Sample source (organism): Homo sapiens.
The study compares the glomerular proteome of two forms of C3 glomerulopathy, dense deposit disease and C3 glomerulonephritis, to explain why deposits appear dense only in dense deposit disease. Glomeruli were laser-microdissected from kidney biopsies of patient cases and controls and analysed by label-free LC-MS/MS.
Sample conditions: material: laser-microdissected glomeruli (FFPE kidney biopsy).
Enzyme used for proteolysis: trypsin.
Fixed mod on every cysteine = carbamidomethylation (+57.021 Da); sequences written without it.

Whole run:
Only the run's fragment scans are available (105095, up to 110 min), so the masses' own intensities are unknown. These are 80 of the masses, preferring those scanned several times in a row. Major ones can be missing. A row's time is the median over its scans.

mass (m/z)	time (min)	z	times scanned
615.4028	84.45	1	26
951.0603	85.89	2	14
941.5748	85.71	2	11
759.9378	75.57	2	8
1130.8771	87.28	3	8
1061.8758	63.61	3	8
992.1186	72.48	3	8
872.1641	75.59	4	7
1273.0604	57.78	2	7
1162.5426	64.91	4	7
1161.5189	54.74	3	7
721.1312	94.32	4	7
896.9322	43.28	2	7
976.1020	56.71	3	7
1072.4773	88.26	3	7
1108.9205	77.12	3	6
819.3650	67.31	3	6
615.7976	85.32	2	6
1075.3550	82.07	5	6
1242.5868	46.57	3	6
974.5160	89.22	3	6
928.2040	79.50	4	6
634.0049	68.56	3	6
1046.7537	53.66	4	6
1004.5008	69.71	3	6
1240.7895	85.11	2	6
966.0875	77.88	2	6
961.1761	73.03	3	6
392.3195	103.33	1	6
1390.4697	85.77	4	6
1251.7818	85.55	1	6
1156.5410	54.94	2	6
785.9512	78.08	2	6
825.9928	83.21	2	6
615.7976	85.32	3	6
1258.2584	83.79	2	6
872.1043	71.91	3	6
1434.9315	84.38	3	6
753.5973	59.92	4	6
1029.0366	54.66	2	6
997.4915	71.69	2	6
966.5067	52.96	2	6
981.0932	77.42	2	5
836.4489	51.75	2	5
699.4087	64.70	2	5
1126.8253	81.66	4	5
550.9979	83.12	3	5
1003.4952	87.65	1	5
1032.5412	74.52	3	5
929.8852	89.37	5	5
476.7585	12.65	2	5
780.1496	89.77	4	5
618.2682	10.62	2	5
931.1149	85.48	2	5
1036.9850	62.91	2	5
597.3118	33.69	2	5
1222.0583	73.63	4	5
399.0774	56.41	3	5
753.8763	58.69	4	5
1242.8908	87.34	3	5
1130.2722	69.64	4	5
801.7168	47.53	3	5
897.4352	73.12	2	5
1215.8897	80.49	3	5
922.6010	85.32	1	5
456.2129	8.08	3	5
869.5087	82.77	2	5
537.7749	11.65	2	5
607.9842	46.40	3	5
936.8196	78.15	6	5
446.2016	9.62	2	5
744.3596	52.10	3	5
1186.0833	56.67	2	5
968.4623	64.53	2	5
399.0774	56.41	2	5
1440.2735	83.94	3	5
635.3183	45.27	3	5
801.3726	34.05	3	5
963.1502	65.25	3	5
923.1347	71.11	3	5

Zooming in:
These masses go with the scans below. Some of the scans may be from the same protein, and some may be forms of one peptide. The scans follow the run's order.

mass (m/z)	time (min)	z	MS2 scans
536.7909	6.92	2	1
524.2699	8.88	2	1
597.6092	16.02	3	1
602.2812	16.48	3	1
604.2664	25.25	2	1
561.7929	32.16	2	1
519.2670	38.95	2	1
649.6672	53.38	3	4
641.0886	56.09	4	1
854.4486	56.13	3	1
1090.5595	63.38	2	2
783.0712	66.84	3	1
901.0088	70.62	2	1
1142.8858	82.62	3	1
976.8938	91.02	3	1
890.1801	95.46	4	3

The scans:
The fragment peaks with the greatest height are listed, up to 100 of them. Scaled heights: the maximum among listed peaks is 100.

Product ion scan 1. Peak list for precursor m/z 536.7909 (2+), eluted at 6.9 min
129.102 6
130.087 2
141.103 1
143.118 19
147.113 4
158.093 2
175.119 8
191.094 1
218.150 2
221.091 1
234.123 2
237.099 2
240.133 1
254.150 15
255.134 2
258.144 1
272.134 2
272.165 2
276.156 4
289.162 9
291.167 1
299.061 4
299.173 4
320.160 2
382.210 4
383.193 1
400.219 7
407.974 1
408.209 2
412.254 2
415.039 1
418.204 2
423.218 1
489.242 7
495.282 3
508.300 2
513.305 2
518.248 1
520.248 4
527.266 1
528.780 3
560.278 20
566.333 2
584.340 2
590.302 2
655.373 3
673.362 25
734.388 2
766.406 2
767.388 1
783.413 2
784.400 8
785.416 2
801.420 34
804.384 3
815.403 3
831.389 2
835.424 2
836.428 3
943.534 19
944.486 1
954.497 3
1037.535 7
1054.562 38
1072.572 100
Assignment: KEAAALEQGR, favoured, 65%; alternatively KEAALAEQGR, outside chance, 25%
Source protein: Capping protein-inhibiting regulator of actin dynamics (CRACD, Q6ZU35), if the peptide is right
Annotated peaks, assuming the first:
158.093 → y1-NH3
175.119 → y1
240.133 → b2-H2O
258.144 → b2
382.210 → b4-H2O
383.193 → b4-NH3
400.219 → b4
489.242 → y4
566.333 → b6-H2O
584.340 → b6
673.362 → y6
944.486 → y9
1072.572 → prec

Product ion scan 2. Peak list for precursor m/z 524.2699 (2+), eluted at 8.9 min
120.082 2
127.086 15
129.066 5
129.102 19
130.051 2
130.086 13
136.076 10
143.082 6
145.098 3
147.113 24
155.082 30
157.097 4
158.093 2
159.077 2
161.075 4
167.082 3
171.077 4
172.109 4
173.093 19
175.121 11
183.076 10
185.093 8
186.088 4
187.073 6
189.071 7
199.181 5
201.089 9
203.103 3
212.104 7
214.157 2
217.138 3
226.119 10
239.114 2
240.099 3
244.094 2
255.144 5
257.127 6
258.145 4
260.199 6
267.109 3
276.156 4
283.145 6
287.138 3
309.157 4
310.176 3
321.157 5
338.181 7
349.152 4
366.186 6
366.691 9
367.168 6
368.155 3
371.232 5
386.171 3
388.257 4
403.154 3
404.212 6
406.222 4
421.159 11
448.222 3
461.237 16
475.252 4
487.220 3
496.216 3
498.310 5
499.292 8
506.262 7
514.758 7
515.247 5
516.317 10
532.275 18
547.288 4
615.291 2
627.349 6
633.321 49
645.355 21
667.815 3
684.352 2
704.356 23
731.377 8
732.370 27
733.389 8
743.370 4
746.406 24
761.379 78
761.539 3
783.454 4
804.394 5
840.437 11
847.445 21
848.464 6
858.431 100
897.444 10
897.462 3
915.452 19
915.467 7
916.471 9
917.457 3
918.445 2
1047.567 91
Assignment: EATTEQQLK, secure, 99%
Source protein: Betaine--homocysteine S-methyltransferase 1 (BHMT, Q93088)
Annotated peaks:
129.102 → y1-H2O
130.086 → y1-NH3
147.113 → y1
173.093 → a2
183.076 → b2-H2O
201.089 → b2
260.199 → y2
371.232 → y3-NH3
388.257 → y3
499.292 → y4-NH3
516.317 → y4
627.349 → y5-H2O
645.355 → y5
746.406 → y6
847.445 → y7
Likely also present: MGPGATAGGAEK, 2+, precursor 523.75. Ions: b2 189.071, y2 276.156, y4 404.212, y5 461.237, y6 532.275, y7 633.321, y8 704.356, y9 761.379, y10 858.431, y11 915.452

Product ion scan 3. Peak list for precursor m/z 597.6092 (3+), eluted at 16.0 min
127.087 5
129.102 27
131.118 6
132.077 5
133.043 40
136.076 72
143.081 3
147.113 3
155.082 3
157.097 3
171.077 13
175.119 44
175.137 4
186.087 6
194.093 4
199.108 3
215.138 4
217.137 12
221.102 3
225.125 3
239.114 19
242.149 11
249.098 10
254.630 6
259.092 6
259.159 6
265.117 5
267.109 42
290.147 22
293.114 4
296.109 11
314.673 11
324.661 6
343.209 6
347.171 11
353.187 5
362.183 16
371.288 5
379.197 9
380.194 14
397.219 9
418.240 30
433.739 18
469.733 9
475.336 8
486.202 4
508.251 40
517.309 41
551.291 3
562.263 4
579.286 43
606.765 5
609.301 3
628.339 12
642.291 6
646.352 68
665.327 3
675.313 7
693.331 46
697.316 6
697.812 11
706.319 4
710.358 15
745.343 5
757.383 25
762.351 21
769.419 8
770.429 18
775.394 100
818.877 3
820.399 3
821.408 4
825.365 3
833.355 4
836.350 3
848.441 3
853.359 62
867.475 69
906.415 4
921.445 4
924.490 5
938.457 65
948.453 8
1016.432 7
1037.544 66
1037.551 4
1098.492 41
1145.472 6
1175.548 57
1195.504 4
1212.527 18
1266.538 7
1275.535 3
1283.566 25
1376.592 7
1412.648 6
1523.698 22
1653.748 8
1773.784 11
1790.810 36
Assignment: HELQANCYEEVKDR, secure, 99%
Source protein: Cofilin-1 (CFL1, P23528)
Annotated peaks:
133.043 → imm. C(cam)
136.076 → imm. Y
175.119 → y1
186.087 → int. AN
239.114 → a2
242.149 → int. LQ
249.098 → b2-H2O
254.630 → b4^2+
259.092 → int. EE
259.159 → y4^2+
265.117 → int. YE-CO
267.109 → b2
290.147 → y2
293.114 → int. YE
314.673 → y5-H2O^2+
347.171 → b6^2+
362.183 → b3-H2O
379.197 → y6-H2O^2+
380.194 → b3
418.240 → y3
469.733 → y7^2+
508.251 → b4
517.309 → y4
551.291 → a5
562.263 → b5-NH3
579.286 → b5
606.765 → y9^2+
628.339 → y5-H2O
642.291 → y10^2+
646.352 → y5
675.313 → b6-H2O
693.331 → b6
697.316 → y11-H2O^2+
697.812 → y11-NH3^2+
706.319 → y11^2+
757.383 → y6-H2O
775.394 → y6
818.877 → y13-NH3^2+
825.365 → a7
836.350 → b7-NH3
853.359 → b7
921.445 → y7-NH3
938.457 → y7
1016.432 → b8
1098.492 → y8
1145.472 → b9
1195.504 → y9-NH3
1212.527 → y9
1266.538 → y10-NH3
1283.566 → y10
1653.748 → y13
1790.810 → prec

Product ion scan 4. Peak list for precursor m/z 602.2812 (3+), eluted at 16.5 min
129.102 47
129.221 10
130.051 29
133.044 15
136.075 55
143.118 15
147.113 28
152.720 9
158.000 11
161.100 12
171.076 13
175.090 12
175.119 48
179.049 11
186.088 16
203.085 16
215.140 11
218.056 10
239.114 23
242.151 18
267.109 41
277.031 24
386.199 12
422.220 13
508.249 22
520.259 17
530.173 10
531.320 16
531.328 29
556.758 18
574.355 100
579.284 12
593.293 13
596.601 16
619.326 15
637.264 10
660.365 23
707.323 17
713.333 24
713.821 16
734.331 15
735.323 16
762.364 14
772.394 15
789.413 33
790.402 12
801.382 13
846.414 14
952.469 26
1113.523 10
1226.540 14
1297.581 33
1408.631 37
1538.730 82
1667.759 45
Relative to scan 3, the neutral mass is about 14.02 Da heavier. Shared peaks include that scan's b2, b4, b5 and y1. Moved by the same mass: scan 3's y4 to 531.328, y5 to 660.365, y6 to 789.413, y7 to 952.469, y9 to 1226.540.
Assignment: HELQANCYEEVK[+14.0157]DR, favoured, 70%; alternatively HELQANCYEEVKD[+14.0157]R, outside chance, 15%
Source protein: Cofilin-1 (CFL1, P23528)
Annotated peaks, assuming the first:
133.044 → imm. C(cam)
136.075 → imm. Y
175.119 → y1
186.088 → int. AN
239.114 → a2
242.151 → int. LQ
267.109 → b2
386.199 → y6-H2O^2+
508.249 → b4
531.328 → y4
556.758 → y8^2+
579.284 → b5
596.601 → prec-NH3^3+
660.365 → y5
713.333 → y11^2+
772.394 → y6-NH3
789.413 → y6
952.469 → y7
1226.540 → y9
1297.581 → y10
1408.631 → y11-NH3
1538.730 → y12
1667.759 → y13

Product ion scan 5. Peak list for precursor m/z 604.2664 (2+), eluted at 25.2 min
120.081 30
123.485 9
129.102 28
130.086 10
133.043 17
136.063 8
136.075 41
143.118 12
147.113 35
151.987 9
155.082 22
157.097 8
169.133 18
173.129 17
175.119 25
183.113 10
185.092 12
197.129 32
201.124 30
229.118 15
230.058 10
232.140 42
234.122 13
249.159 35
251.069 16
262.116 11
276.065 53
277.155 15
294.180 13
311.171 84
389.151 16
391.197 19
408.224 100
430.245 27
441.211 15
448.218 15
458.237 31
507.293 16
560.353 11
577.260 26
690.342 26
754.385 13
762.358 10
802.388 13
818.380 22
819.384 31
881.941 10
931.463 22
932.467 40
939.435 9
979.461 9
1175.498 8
Assignment: CDLELETN[+0.9840]GR, secure, 99%
Source protein: Protein-glutamine gamma-glutamyltransferase 2 (TGM2, P21980)
Annotated peaks:
133.043 → a1
175.119 → y1
232.140 → y2
276.065 → b2
389.151 → b3
448.218 → y4
577.260 → y5
690.342 → y6
819.384 → y7
932.467 → y8

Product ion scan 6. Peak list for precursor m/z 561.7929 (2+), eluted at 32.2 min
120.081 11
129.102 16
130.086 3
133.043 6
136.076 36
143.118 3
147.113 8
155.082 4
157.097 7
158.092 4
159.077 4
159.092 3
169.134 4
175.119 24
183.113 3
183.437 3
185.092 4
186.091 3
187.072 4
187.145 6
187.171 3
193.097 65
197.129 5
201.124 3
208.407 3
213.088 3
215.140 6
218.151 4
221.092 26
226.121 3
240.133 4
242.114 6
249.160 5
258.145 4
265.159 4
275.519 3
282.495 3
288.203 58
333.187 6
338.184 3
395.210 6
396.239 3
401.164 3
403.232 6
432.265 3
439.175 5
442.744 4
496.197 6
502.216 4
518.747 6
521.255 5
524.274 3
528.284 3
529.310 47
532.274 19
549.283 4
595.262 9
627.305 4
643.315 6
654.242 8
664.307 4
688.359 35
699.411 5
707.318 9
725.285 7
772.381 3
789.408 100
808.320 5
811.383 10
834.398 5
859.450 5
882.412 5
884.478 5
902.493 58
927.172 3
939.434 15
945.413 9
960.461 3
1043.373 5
Assignment: GYLTK[+27.9949]EDLR, probable, 90%
Source protein: Protein S100-A10 (S100A10, P60903)
Annotated peaks:
136.076 → imm. Y
158.092 → y1-NH3
175.119 → y1
187.145 → int. LT-CO
193.097 → a2
197.129 → int. LT-H2O
215.140 → int. LT
221.092 → b2
240.133 → int. TK[+27.9949]-H2O
258.145 → int. TK[+27.9949]
288.203 → y2
395.210 → y6^2+
401.164 → int. K[+27.9949]ED
403.232 → y3
442.744 → y7-H2O^2+
502.216 → int. TK[+27.9949]ED
524.274 → y8-H2O^2+
532.274 → y4
688.359 → y5
772.381 → y6-NH3
789.408 → y6
884.478 → y7-H2O
902.493 → y7

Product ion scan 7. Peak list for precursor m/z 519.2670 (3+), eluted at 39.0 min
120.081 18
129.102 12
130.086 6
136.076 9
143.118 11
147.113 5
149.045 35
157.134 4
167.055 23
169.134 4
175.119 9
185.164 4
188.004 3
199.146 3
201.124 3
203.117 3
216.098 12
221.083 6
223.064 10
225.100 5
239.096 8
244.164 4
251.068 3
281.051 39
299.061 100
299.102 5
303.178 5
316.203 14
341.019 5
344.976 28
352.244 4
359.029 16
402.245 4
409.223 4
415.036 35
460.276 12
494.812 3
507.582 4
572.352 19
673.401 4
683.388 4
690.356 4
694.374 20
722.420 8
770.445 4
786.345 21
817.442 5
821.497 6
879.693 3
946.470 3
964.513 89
Assignment: IASHDFDPTGLVQR, probable, 90%
Source protein: a variant or close relative of Rho guanine nucleotide exchange factor 12 (ARHGEF12, Q9NZN5)
Annotated peaks:
120.081 → imm. F
157.134 → a2
175.119 → y1
244.164 → a3
303.178 → y2
402.245 → y3
409.223 → b4
572.352 → y5
673.401 → y6
770.445 → y7
786.345 → b7

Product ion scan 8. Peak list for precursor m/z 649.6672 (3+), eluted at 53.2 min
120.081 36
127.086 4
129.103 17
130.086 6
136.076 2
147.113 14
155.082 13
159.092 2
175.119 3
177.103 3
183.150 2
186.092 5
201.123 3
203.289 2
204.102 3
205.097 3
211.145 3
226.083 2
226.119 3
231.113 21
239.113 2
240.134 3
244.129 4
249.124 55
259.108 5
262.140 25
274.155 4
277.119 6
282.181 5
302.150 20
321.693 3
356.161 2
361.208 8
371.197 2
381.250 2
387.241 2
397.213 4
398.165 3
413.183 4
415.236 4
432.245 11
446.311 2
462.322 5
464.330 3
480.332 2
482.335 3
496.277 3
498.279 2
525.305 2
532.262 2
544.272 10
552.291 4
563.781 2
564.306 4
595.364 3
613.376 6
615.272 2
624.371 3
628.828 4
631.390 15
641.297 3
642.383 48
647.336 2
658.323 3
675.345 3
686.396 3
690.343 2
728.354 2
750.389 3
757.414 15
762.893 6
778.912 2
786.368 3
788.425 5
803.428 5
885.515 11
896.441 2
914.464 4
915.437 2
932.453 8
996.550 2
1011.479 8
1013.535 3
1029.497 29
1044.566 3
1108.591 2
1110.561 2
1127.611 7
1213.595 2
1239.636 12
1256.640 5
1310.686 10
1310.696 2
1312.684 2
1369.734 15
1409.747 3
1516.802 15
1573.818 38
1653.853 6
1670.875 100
Assignment: EFPGFLENQKDPLAVDK, secure, 99%
Source protein: Protein S100-A10 (S100A10, P60903)
Annotated peaks:
120.081 → imm. F
127.086 → int. PG-CO
129.103 → y1-H2O
130.086 → y1-NH3
147.113 → y1
155.082 → int. PG
177.103 → int. GF-CO
183.150 → int. PL-CO
205.097 → int. GF
211.145 → int. PL
244.129 → y2-H2O
249.124 → a2
259.108 → b2-H2O
262.140 → y2
277.119 → b2
282.181 → int. PLA
302.150 → int. FPG
321.693 → y6^2+
356.161 → b3-H2O
361.208 → y3
381.250 → int. PLAV
413.183 → b4-H2O
415.236 → int. PGFL
432.245 → y4
496.277 → int. PLAVD
498.279 → y9-H2O^2+
564.306 → y10^2+
624.371 → y6-H2O
628.828 → y11^2+
642.383 → y6
658.323 → int. PGFLEN
750.389 → y13-NH3^2+
757.414 → y7
1127.611 → y10
1256.640 → y11
1369.734 → y12
1516.802 → y13
1573.818 → y14
1653.853 → y15-NH3
1670.875 → y15

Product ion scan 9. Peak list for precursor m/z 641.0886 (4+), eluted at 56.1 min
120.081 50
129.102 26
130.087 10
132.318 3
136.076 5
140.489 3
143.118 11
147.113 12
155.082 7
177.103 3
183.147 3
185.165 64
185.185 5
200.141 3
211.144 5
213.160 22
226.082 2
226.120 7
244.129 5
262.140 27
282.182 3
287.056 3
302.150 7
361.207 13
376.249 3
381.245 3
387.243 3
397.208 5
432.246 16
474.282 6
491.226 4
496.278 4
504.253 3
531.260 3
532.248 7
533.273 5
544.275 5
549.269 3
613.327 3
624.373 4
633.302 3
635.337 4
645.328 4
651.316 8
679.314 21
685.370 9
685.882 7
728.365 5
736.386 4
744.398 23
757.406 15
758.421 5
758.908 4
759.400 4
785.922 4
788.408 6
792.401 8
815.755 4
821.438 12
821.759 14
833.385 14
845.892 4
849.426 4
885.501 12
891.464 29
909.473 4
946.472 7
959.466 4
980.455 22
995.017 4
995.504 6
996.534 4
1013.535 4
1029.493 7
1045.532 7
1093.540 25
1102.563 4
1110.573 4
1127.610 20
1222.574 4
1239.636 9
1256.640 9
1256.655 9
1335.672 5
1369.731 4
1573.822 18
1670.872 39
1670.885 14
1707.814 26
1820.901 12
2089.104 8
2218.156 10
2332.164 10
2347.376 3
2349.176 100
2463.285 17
Relative to scan 8, this peptide measures about 614.35 Da heavier. The peaks in common include that scan's y3, y4, y7, y10, y11, y12, y14 and y15. Moved by the same mass: scan 8's b2 to 891.464 (b7 here).
Assignment: VLMEK[+14.0157]EFPGFLENQKDPLAVDK, favoured, 70%; alternatively VLMEKE[+14.0157]FPGFLENQKDPLAVDK, outside chance, 20%
Source protein: Protein S100-A10 (S100A10, P60903)
Annotated peaks, assuming the first:
120.081 → imm. F
129.102 → y1-H2O
130.087 → y1-NH3
147.113 → y1
155.082 → int. PG
185.165 → a2
211.144 → int. PL
213.160 → b2
244.129 → y2-H2O
262.140 → y2
282.182 → int. PLA
302.150 → int. FPG
361.207 → y3
397.208 → int. DPLA
432.246 → y4
496.278 → int. PLAVD
544.275 → int. PGFLE
624.373 → y6-H2O
685.370 → y12^2+
744.398 → b6
757.406 → y7
758.908 → y13^2+
821.438 → y21^3+
885.501 → y8
891.464 → b7
909.473 → y16^2+
996.534 → y9-NH3
1045.532 → b9
1110.573 → y10-NH3
1127.610 → y10
1239.636 → y11-NH3
1256.655 → y11
1369.731 → y12
1573.822 → y14
1670.872 → y15
2089.104 → y18
2218.156 → y19
2332.164 → y20-NH3
2349.176 → y20

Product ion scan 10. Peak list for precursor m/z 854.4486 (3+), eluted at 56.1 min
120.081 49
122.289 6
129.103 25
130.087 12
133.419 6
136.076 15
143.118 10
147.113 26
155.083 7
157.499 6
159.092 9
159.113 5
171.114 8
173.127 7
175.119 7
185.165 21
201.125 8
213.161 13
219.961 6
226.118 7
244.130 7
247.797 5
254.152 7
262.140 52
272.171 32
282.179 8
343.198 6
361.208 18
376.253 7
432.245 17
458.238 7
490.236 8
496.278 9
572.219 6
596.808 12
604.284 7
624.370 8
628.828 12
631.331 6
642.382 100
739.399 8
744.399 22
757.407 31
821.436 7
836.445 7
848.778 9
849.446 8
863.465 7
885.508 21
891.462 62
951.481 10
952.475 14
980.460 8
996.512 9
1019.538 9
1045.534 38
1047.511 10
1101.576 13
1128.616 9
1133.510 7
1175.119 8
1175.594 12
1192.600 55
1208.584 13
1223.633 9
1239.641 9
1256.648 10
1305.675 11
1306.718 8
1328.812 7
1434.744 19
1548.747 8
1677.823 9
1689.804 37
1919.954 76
Against scan 8, this peptide measures about 614.34 Da heavier. Recurring here: scan 8's y1, y2, y3, y4, y6, y7, y11 and y11^2+. Moved by the same mass: that scan's b2 to 891.462 (b7 here).
Assignment: VLMEK[+14.0157]EFPGFLENQKDPLAVDK, favoured, 65%; alternatively VLMEKE[+14.0157]FPGFLENQKDPLAVDK, outside chance, 20%
Source protein: Protein S100-A10 (S100A10, P60903)
Annotated peaks, assuming the first:
120.081 → imm. F
129.103 → y1-H2O
130.087 → y1-NH3
143.118 → int. AV-CO
147.113 → y1
155.083 → int. PG
171.114 → int. AV
185.165 → a2
213.161 → b2
244.130 → y2-H2O
262.140 → y2
282.179 → int. PLA
343.198 → y3-H2O
361.208 → y3
432.245 → y4
496.278 → int. PLAVD
596.808 → b10^2+
624.370 → y6-H2O
628.828 → y11^2+
642.382 → y6
739.399 → y7-H2O
744.399 → b6
757.407 → y7
848.778 → prec-NH3^3+
863.465 → a7
885.508 → y8
891.462 → b7
951.481 → b16-H2O^2+
1045.534 → b9
1175.594 → b10-NH3
1192.600 → b10
1239.641 → y11-NH3
1256.648 → y11
1305.675 → b11
1434.744 → b12
1548.747 → b13
1919.954 → b16

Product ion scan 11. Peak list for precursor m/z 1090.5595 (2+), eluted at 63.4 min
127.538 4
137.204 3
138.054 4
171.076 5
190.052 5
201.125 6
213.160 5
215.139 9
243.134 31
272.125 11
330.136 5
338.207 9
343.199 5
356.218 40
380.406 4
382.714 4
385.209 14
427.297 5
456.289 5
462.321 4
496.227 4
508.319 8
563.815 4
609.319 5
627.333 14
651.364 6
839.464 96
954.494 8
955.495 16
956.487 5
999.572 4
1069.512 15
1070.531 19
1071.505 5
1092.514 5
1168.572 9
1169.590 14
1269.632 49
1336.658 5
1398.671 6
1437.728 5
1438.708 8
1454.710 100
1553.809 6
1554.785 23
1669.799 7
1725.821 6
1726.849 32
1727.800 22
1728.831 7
Assignment: no peptide assigned

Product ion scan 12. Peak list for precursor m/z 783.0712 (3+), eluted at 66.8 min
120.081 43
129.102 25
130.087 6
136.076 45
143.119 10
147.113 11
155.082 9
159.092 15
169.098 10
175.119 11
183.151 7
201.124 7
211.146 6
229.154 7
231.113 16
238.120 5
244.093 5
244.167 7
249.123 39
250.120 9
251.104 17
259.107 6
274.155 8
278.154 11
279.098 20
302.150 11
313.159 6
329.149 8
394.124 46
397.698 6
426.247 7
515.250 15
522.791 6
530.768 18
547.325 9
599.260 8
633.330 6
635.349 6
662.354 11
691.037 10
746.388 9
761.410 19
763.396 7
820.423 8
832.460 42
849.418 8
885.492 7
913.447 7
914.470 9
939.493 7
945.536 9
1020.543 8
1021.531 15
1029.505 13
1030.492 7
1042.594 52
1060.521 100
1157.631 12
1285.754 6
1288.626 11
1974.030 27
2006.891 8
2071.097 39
Against scan 8, the neutral mass is about 400.21 Da heavier. The peaks in common include scan 8's y1. Moved by the same mass: that scan's y2 to 662.354 (y5 here), y3 to 761.410 (y6 here), y4 to 832.460 (y7 here), y6 to 1042.594 (y9 here), y7 to 1157.631 (y10 here).
Assignment: EFPGFLENQKDPLAVDK[+27.9949]IMK, probable, 90%
Source protein: Protein S100-A10 (S100A10, P60903)
Annotated peaks:
120.081 → imm. F
129.102 → y1-H2O
130.087 → y1-NH3
147.113 → y1
249.123 → a2
259.107 → b2-H2O
278.154 → y2
302.150 → int. FPG
547.325 → y4
662.354 → y5
691.037 → y18^3+
761.410 → y6
820.423 → y14-NH3^2+
832.460 → y7
885.492 → y15^2+
945.536 → y8
1042.594 → y9
1157.631 → y10
1974.030 → y17
2071.097 → y18

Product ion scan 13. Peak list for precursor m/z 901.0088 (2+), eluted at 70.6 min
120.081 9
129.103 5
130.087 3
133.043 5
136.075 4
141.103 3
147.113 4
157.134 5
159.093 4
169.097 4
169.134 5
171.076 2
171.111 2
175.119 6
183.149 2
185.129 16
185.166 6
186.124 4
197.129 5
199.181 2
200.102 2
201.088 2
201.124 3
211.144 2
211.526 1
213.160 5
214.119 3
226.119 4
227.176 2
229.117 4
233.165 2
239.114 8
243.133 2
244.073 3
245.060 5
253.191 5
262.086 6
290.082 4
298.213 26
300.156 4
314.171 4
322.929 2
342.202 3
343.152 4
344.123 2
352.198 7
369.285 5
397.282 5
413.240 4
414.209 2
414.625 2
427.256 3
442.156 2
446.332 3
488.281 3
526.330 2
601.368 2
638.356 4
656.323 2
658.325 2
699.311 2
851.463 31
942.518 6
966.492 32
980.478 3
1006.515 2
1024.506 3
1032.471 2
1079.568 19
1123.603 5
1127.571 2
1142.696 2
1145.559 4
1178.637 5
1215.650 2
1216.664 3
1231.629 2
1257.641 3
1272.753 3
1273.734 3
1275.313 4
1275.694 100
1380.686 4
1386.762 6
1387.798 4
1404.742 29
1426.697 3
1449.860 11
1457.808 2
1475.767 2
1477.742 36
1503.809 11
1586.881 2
Assignment: ALLVEPVIN[+0.9840]SYLLAER, secure, 99%
Source protein: Protein-glutamine gamma-glutamyltransferase 2 (TGM2, P21980)
Annotated peaks:
136.075 → imm. Y
157.134 → a2
169.134 → int. PV-CO
175.119 → y1
185.129 → b2
185.166 → int. LV-CO
197.129 → int. PV
199.181 → int. LL-CO
201.088 → int. AE
201.124 → int. VE-CO
213.160 → int. LV
227.176 → int. LL
229.117 → int. VE
298.213 → b3
314.171 → int. LAE
342.202 → int. LVE
369.285 → a4
397.282 → b4
427.256 → int. LLAE
488.281 → y4
526.330 → b5
601.368 → y5
638.356 → y11^2+
851.463 → y7
966.492 → y8
1079.568 → y9
1178.637 → y10
1275.694 → y11
1404.742 → y12
1503.809 → y13

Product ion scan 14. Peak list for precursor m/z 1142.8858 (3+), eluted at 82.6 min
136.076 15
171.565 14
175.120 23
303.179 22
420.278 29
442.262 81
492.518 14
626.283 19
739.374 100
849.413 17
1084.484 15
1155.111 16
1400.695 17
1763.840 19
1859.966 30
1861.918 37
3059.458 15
Assignment: unknown

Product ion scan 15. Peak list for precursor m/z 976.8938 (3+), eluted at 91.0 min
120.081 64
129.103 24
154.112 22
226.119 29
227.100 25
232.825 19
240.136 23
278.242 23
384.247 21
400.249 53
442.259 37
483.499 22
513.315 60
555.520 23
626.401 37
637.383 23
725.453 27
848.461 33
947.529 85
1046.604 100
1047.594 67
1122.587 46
Assignment: HIQGIVEAVVPQAGSSGLSFLLVIPLQR, uncertain, 60%
Source protein: Rho guanine nucleotide exchange factor 37 (ARHGEF37, A1IGU5), if the peptide is right
Annotated peaks:
120.081 → imm. F
226.119 → int. PQ
513.315 → y4
626.401 → y5
725.453 → y6
848.461 → b8
947.529 → b9
1046.604 → b10

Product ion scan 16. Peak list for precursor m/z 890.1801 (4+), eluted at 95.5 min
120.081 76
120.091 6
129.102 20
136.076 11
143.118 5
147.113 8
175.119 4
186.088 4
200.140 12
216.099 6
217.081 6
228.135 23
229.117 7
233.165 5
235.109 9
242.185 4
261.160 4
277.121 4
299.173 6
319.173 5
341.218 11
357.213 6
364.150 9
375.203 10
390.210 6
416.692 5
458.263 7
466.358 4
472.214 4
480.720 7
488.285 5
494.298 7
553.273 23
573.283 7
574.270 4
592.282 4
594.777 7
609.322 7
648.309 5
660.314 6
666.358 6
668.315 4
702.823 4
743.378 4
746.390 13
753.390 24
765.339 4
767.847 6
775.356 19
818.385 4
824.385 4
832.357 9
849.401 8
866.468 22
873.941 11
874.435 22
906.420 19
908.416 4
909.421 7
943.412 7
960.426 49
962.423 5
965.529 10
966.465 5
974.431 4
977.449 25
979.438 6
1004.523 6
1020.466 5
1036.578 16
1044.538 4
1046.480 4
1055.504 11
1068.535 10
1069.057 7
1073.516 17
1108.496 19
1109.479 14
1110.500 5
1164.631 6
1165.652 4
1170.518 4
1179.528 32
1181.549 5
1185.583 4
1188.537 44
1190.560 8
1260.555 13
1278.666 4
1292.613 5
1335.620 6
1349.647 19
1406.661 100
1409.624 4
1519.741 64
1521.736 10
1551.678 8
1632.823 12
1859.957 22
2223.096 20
Assignment: KLDTN[+0.9840]SDGQLDFSEFLNLIGGLAMACHDSFLK, secure, 98%
Source protein: Protein S100-A11 (S100A11, P31949)
Annotated peaks:
120.081 → imm. F
129.102 → y1-H2O
147.113 → y1
186.088 → int. GQ
200.140 → int. LN-CO
217.081 → int. DT
228.135 → int. LN
229.117 → int. LD
233.165 → int. FL-CO
235.109 → int. FS
242.185 → b2
261.160 → int. FL
299.173 → int. GQL
341.218 → int. LNL
357.213 → b3
364.150 → int. FSE
375.203 → int. FLN
416.692 → b8^2+
458.263 → b4
480.720 → b9^2+
488.285 → int. FLNL
494.298 → y4
573.283 → b5
594.777 → b11^2+
609.322 → y5
660.314 → b6
668.315 → b12^2+
702.823 → b13-H2O^2+
746.390 → y6
775.356 → b7
832.357 → b8
873.941 → y16^2+
906.420 → y7
943.412 → b9-NH3
960.426 → b9
977.449 → y8
1055.504 → b10-H2O
1068.535 → y19^2+
1073.516 → b10
1108.496 → y9
1170.518 → b11-H2O
1179.528 → y10
1185.583 → y21^2+
1188.537 → b11
1292.613 → y11
1335.620 → b12
1349.647 → y12
1406.661 → y13
1519.741 → y14
1551.678 → b14
1632.823 → y15
1859.957 → y17
2223.096 → y20

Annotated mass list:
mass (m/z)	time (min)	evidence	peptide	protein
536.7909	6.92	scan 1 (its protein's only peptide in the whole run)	KEAAALEQGR (uncertain)	CRACD, if the peptide is right (rests on one peptide)
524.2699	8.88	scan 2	EATTEQQLK	BHMT
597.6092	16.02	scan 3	HELQANCYEEVKDR	CFL1
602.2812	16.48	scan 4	HELQANCYEEVK[+14.0157]DR (site uncertain)	CFL1
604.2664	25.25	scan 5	CDLELETN[+0.9840]GR	TGM2
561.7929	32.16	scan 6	GYLTK[+27.9949]EDLR	S100A10
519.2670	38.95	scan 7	IASHDFDPTGLVQR	a variant or close relative of ARHGEF12
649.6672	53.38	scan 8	EFPGFLENQKDPLAVDK	S100A10
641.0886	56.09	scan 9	VLMEK[+14.0157]EFPGFLENQKDPLAVDK (site uncertain)	S100A10
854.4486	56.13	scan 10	VLMEK[+14.0157]EFPGFLENQKDPLAVDK (site uncertain)	S100A10
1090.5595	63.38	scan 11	unknown	-
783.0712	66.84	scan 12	EFPGFLENQKDPLAVDK[+27.9949]IMK	S100A10
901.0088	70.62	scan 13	ALLVEPVIN[+0.9840]SYLLAER	TGM2
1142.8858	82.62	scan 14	unknown	-
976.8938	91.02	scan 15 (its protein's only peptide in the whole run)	HIQGIVEAVVPQAGSSGLSFLLVIPLQR (uncertain)	ARHGEF37, if the peptide is right (rests on one peptide)
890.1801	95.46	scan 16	KLDTN[+0.9840]SDGQLDFSEFLNLIGGLAMACHDSFLK	S100A11

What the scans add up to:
- Scans 5 and 13: 2 peptides of Protein-glutamine gamma-glutamyltransferase 2 (TGM2, P21980). These scans cover residues 10-19 and 565-580 of its 687 residues.
- Scans 6, 8, 9, 10 and 12: 4 peptides of Protein S100-A10 (S100A10, P60903). These scans cover residues 24-57 of its 97 residues.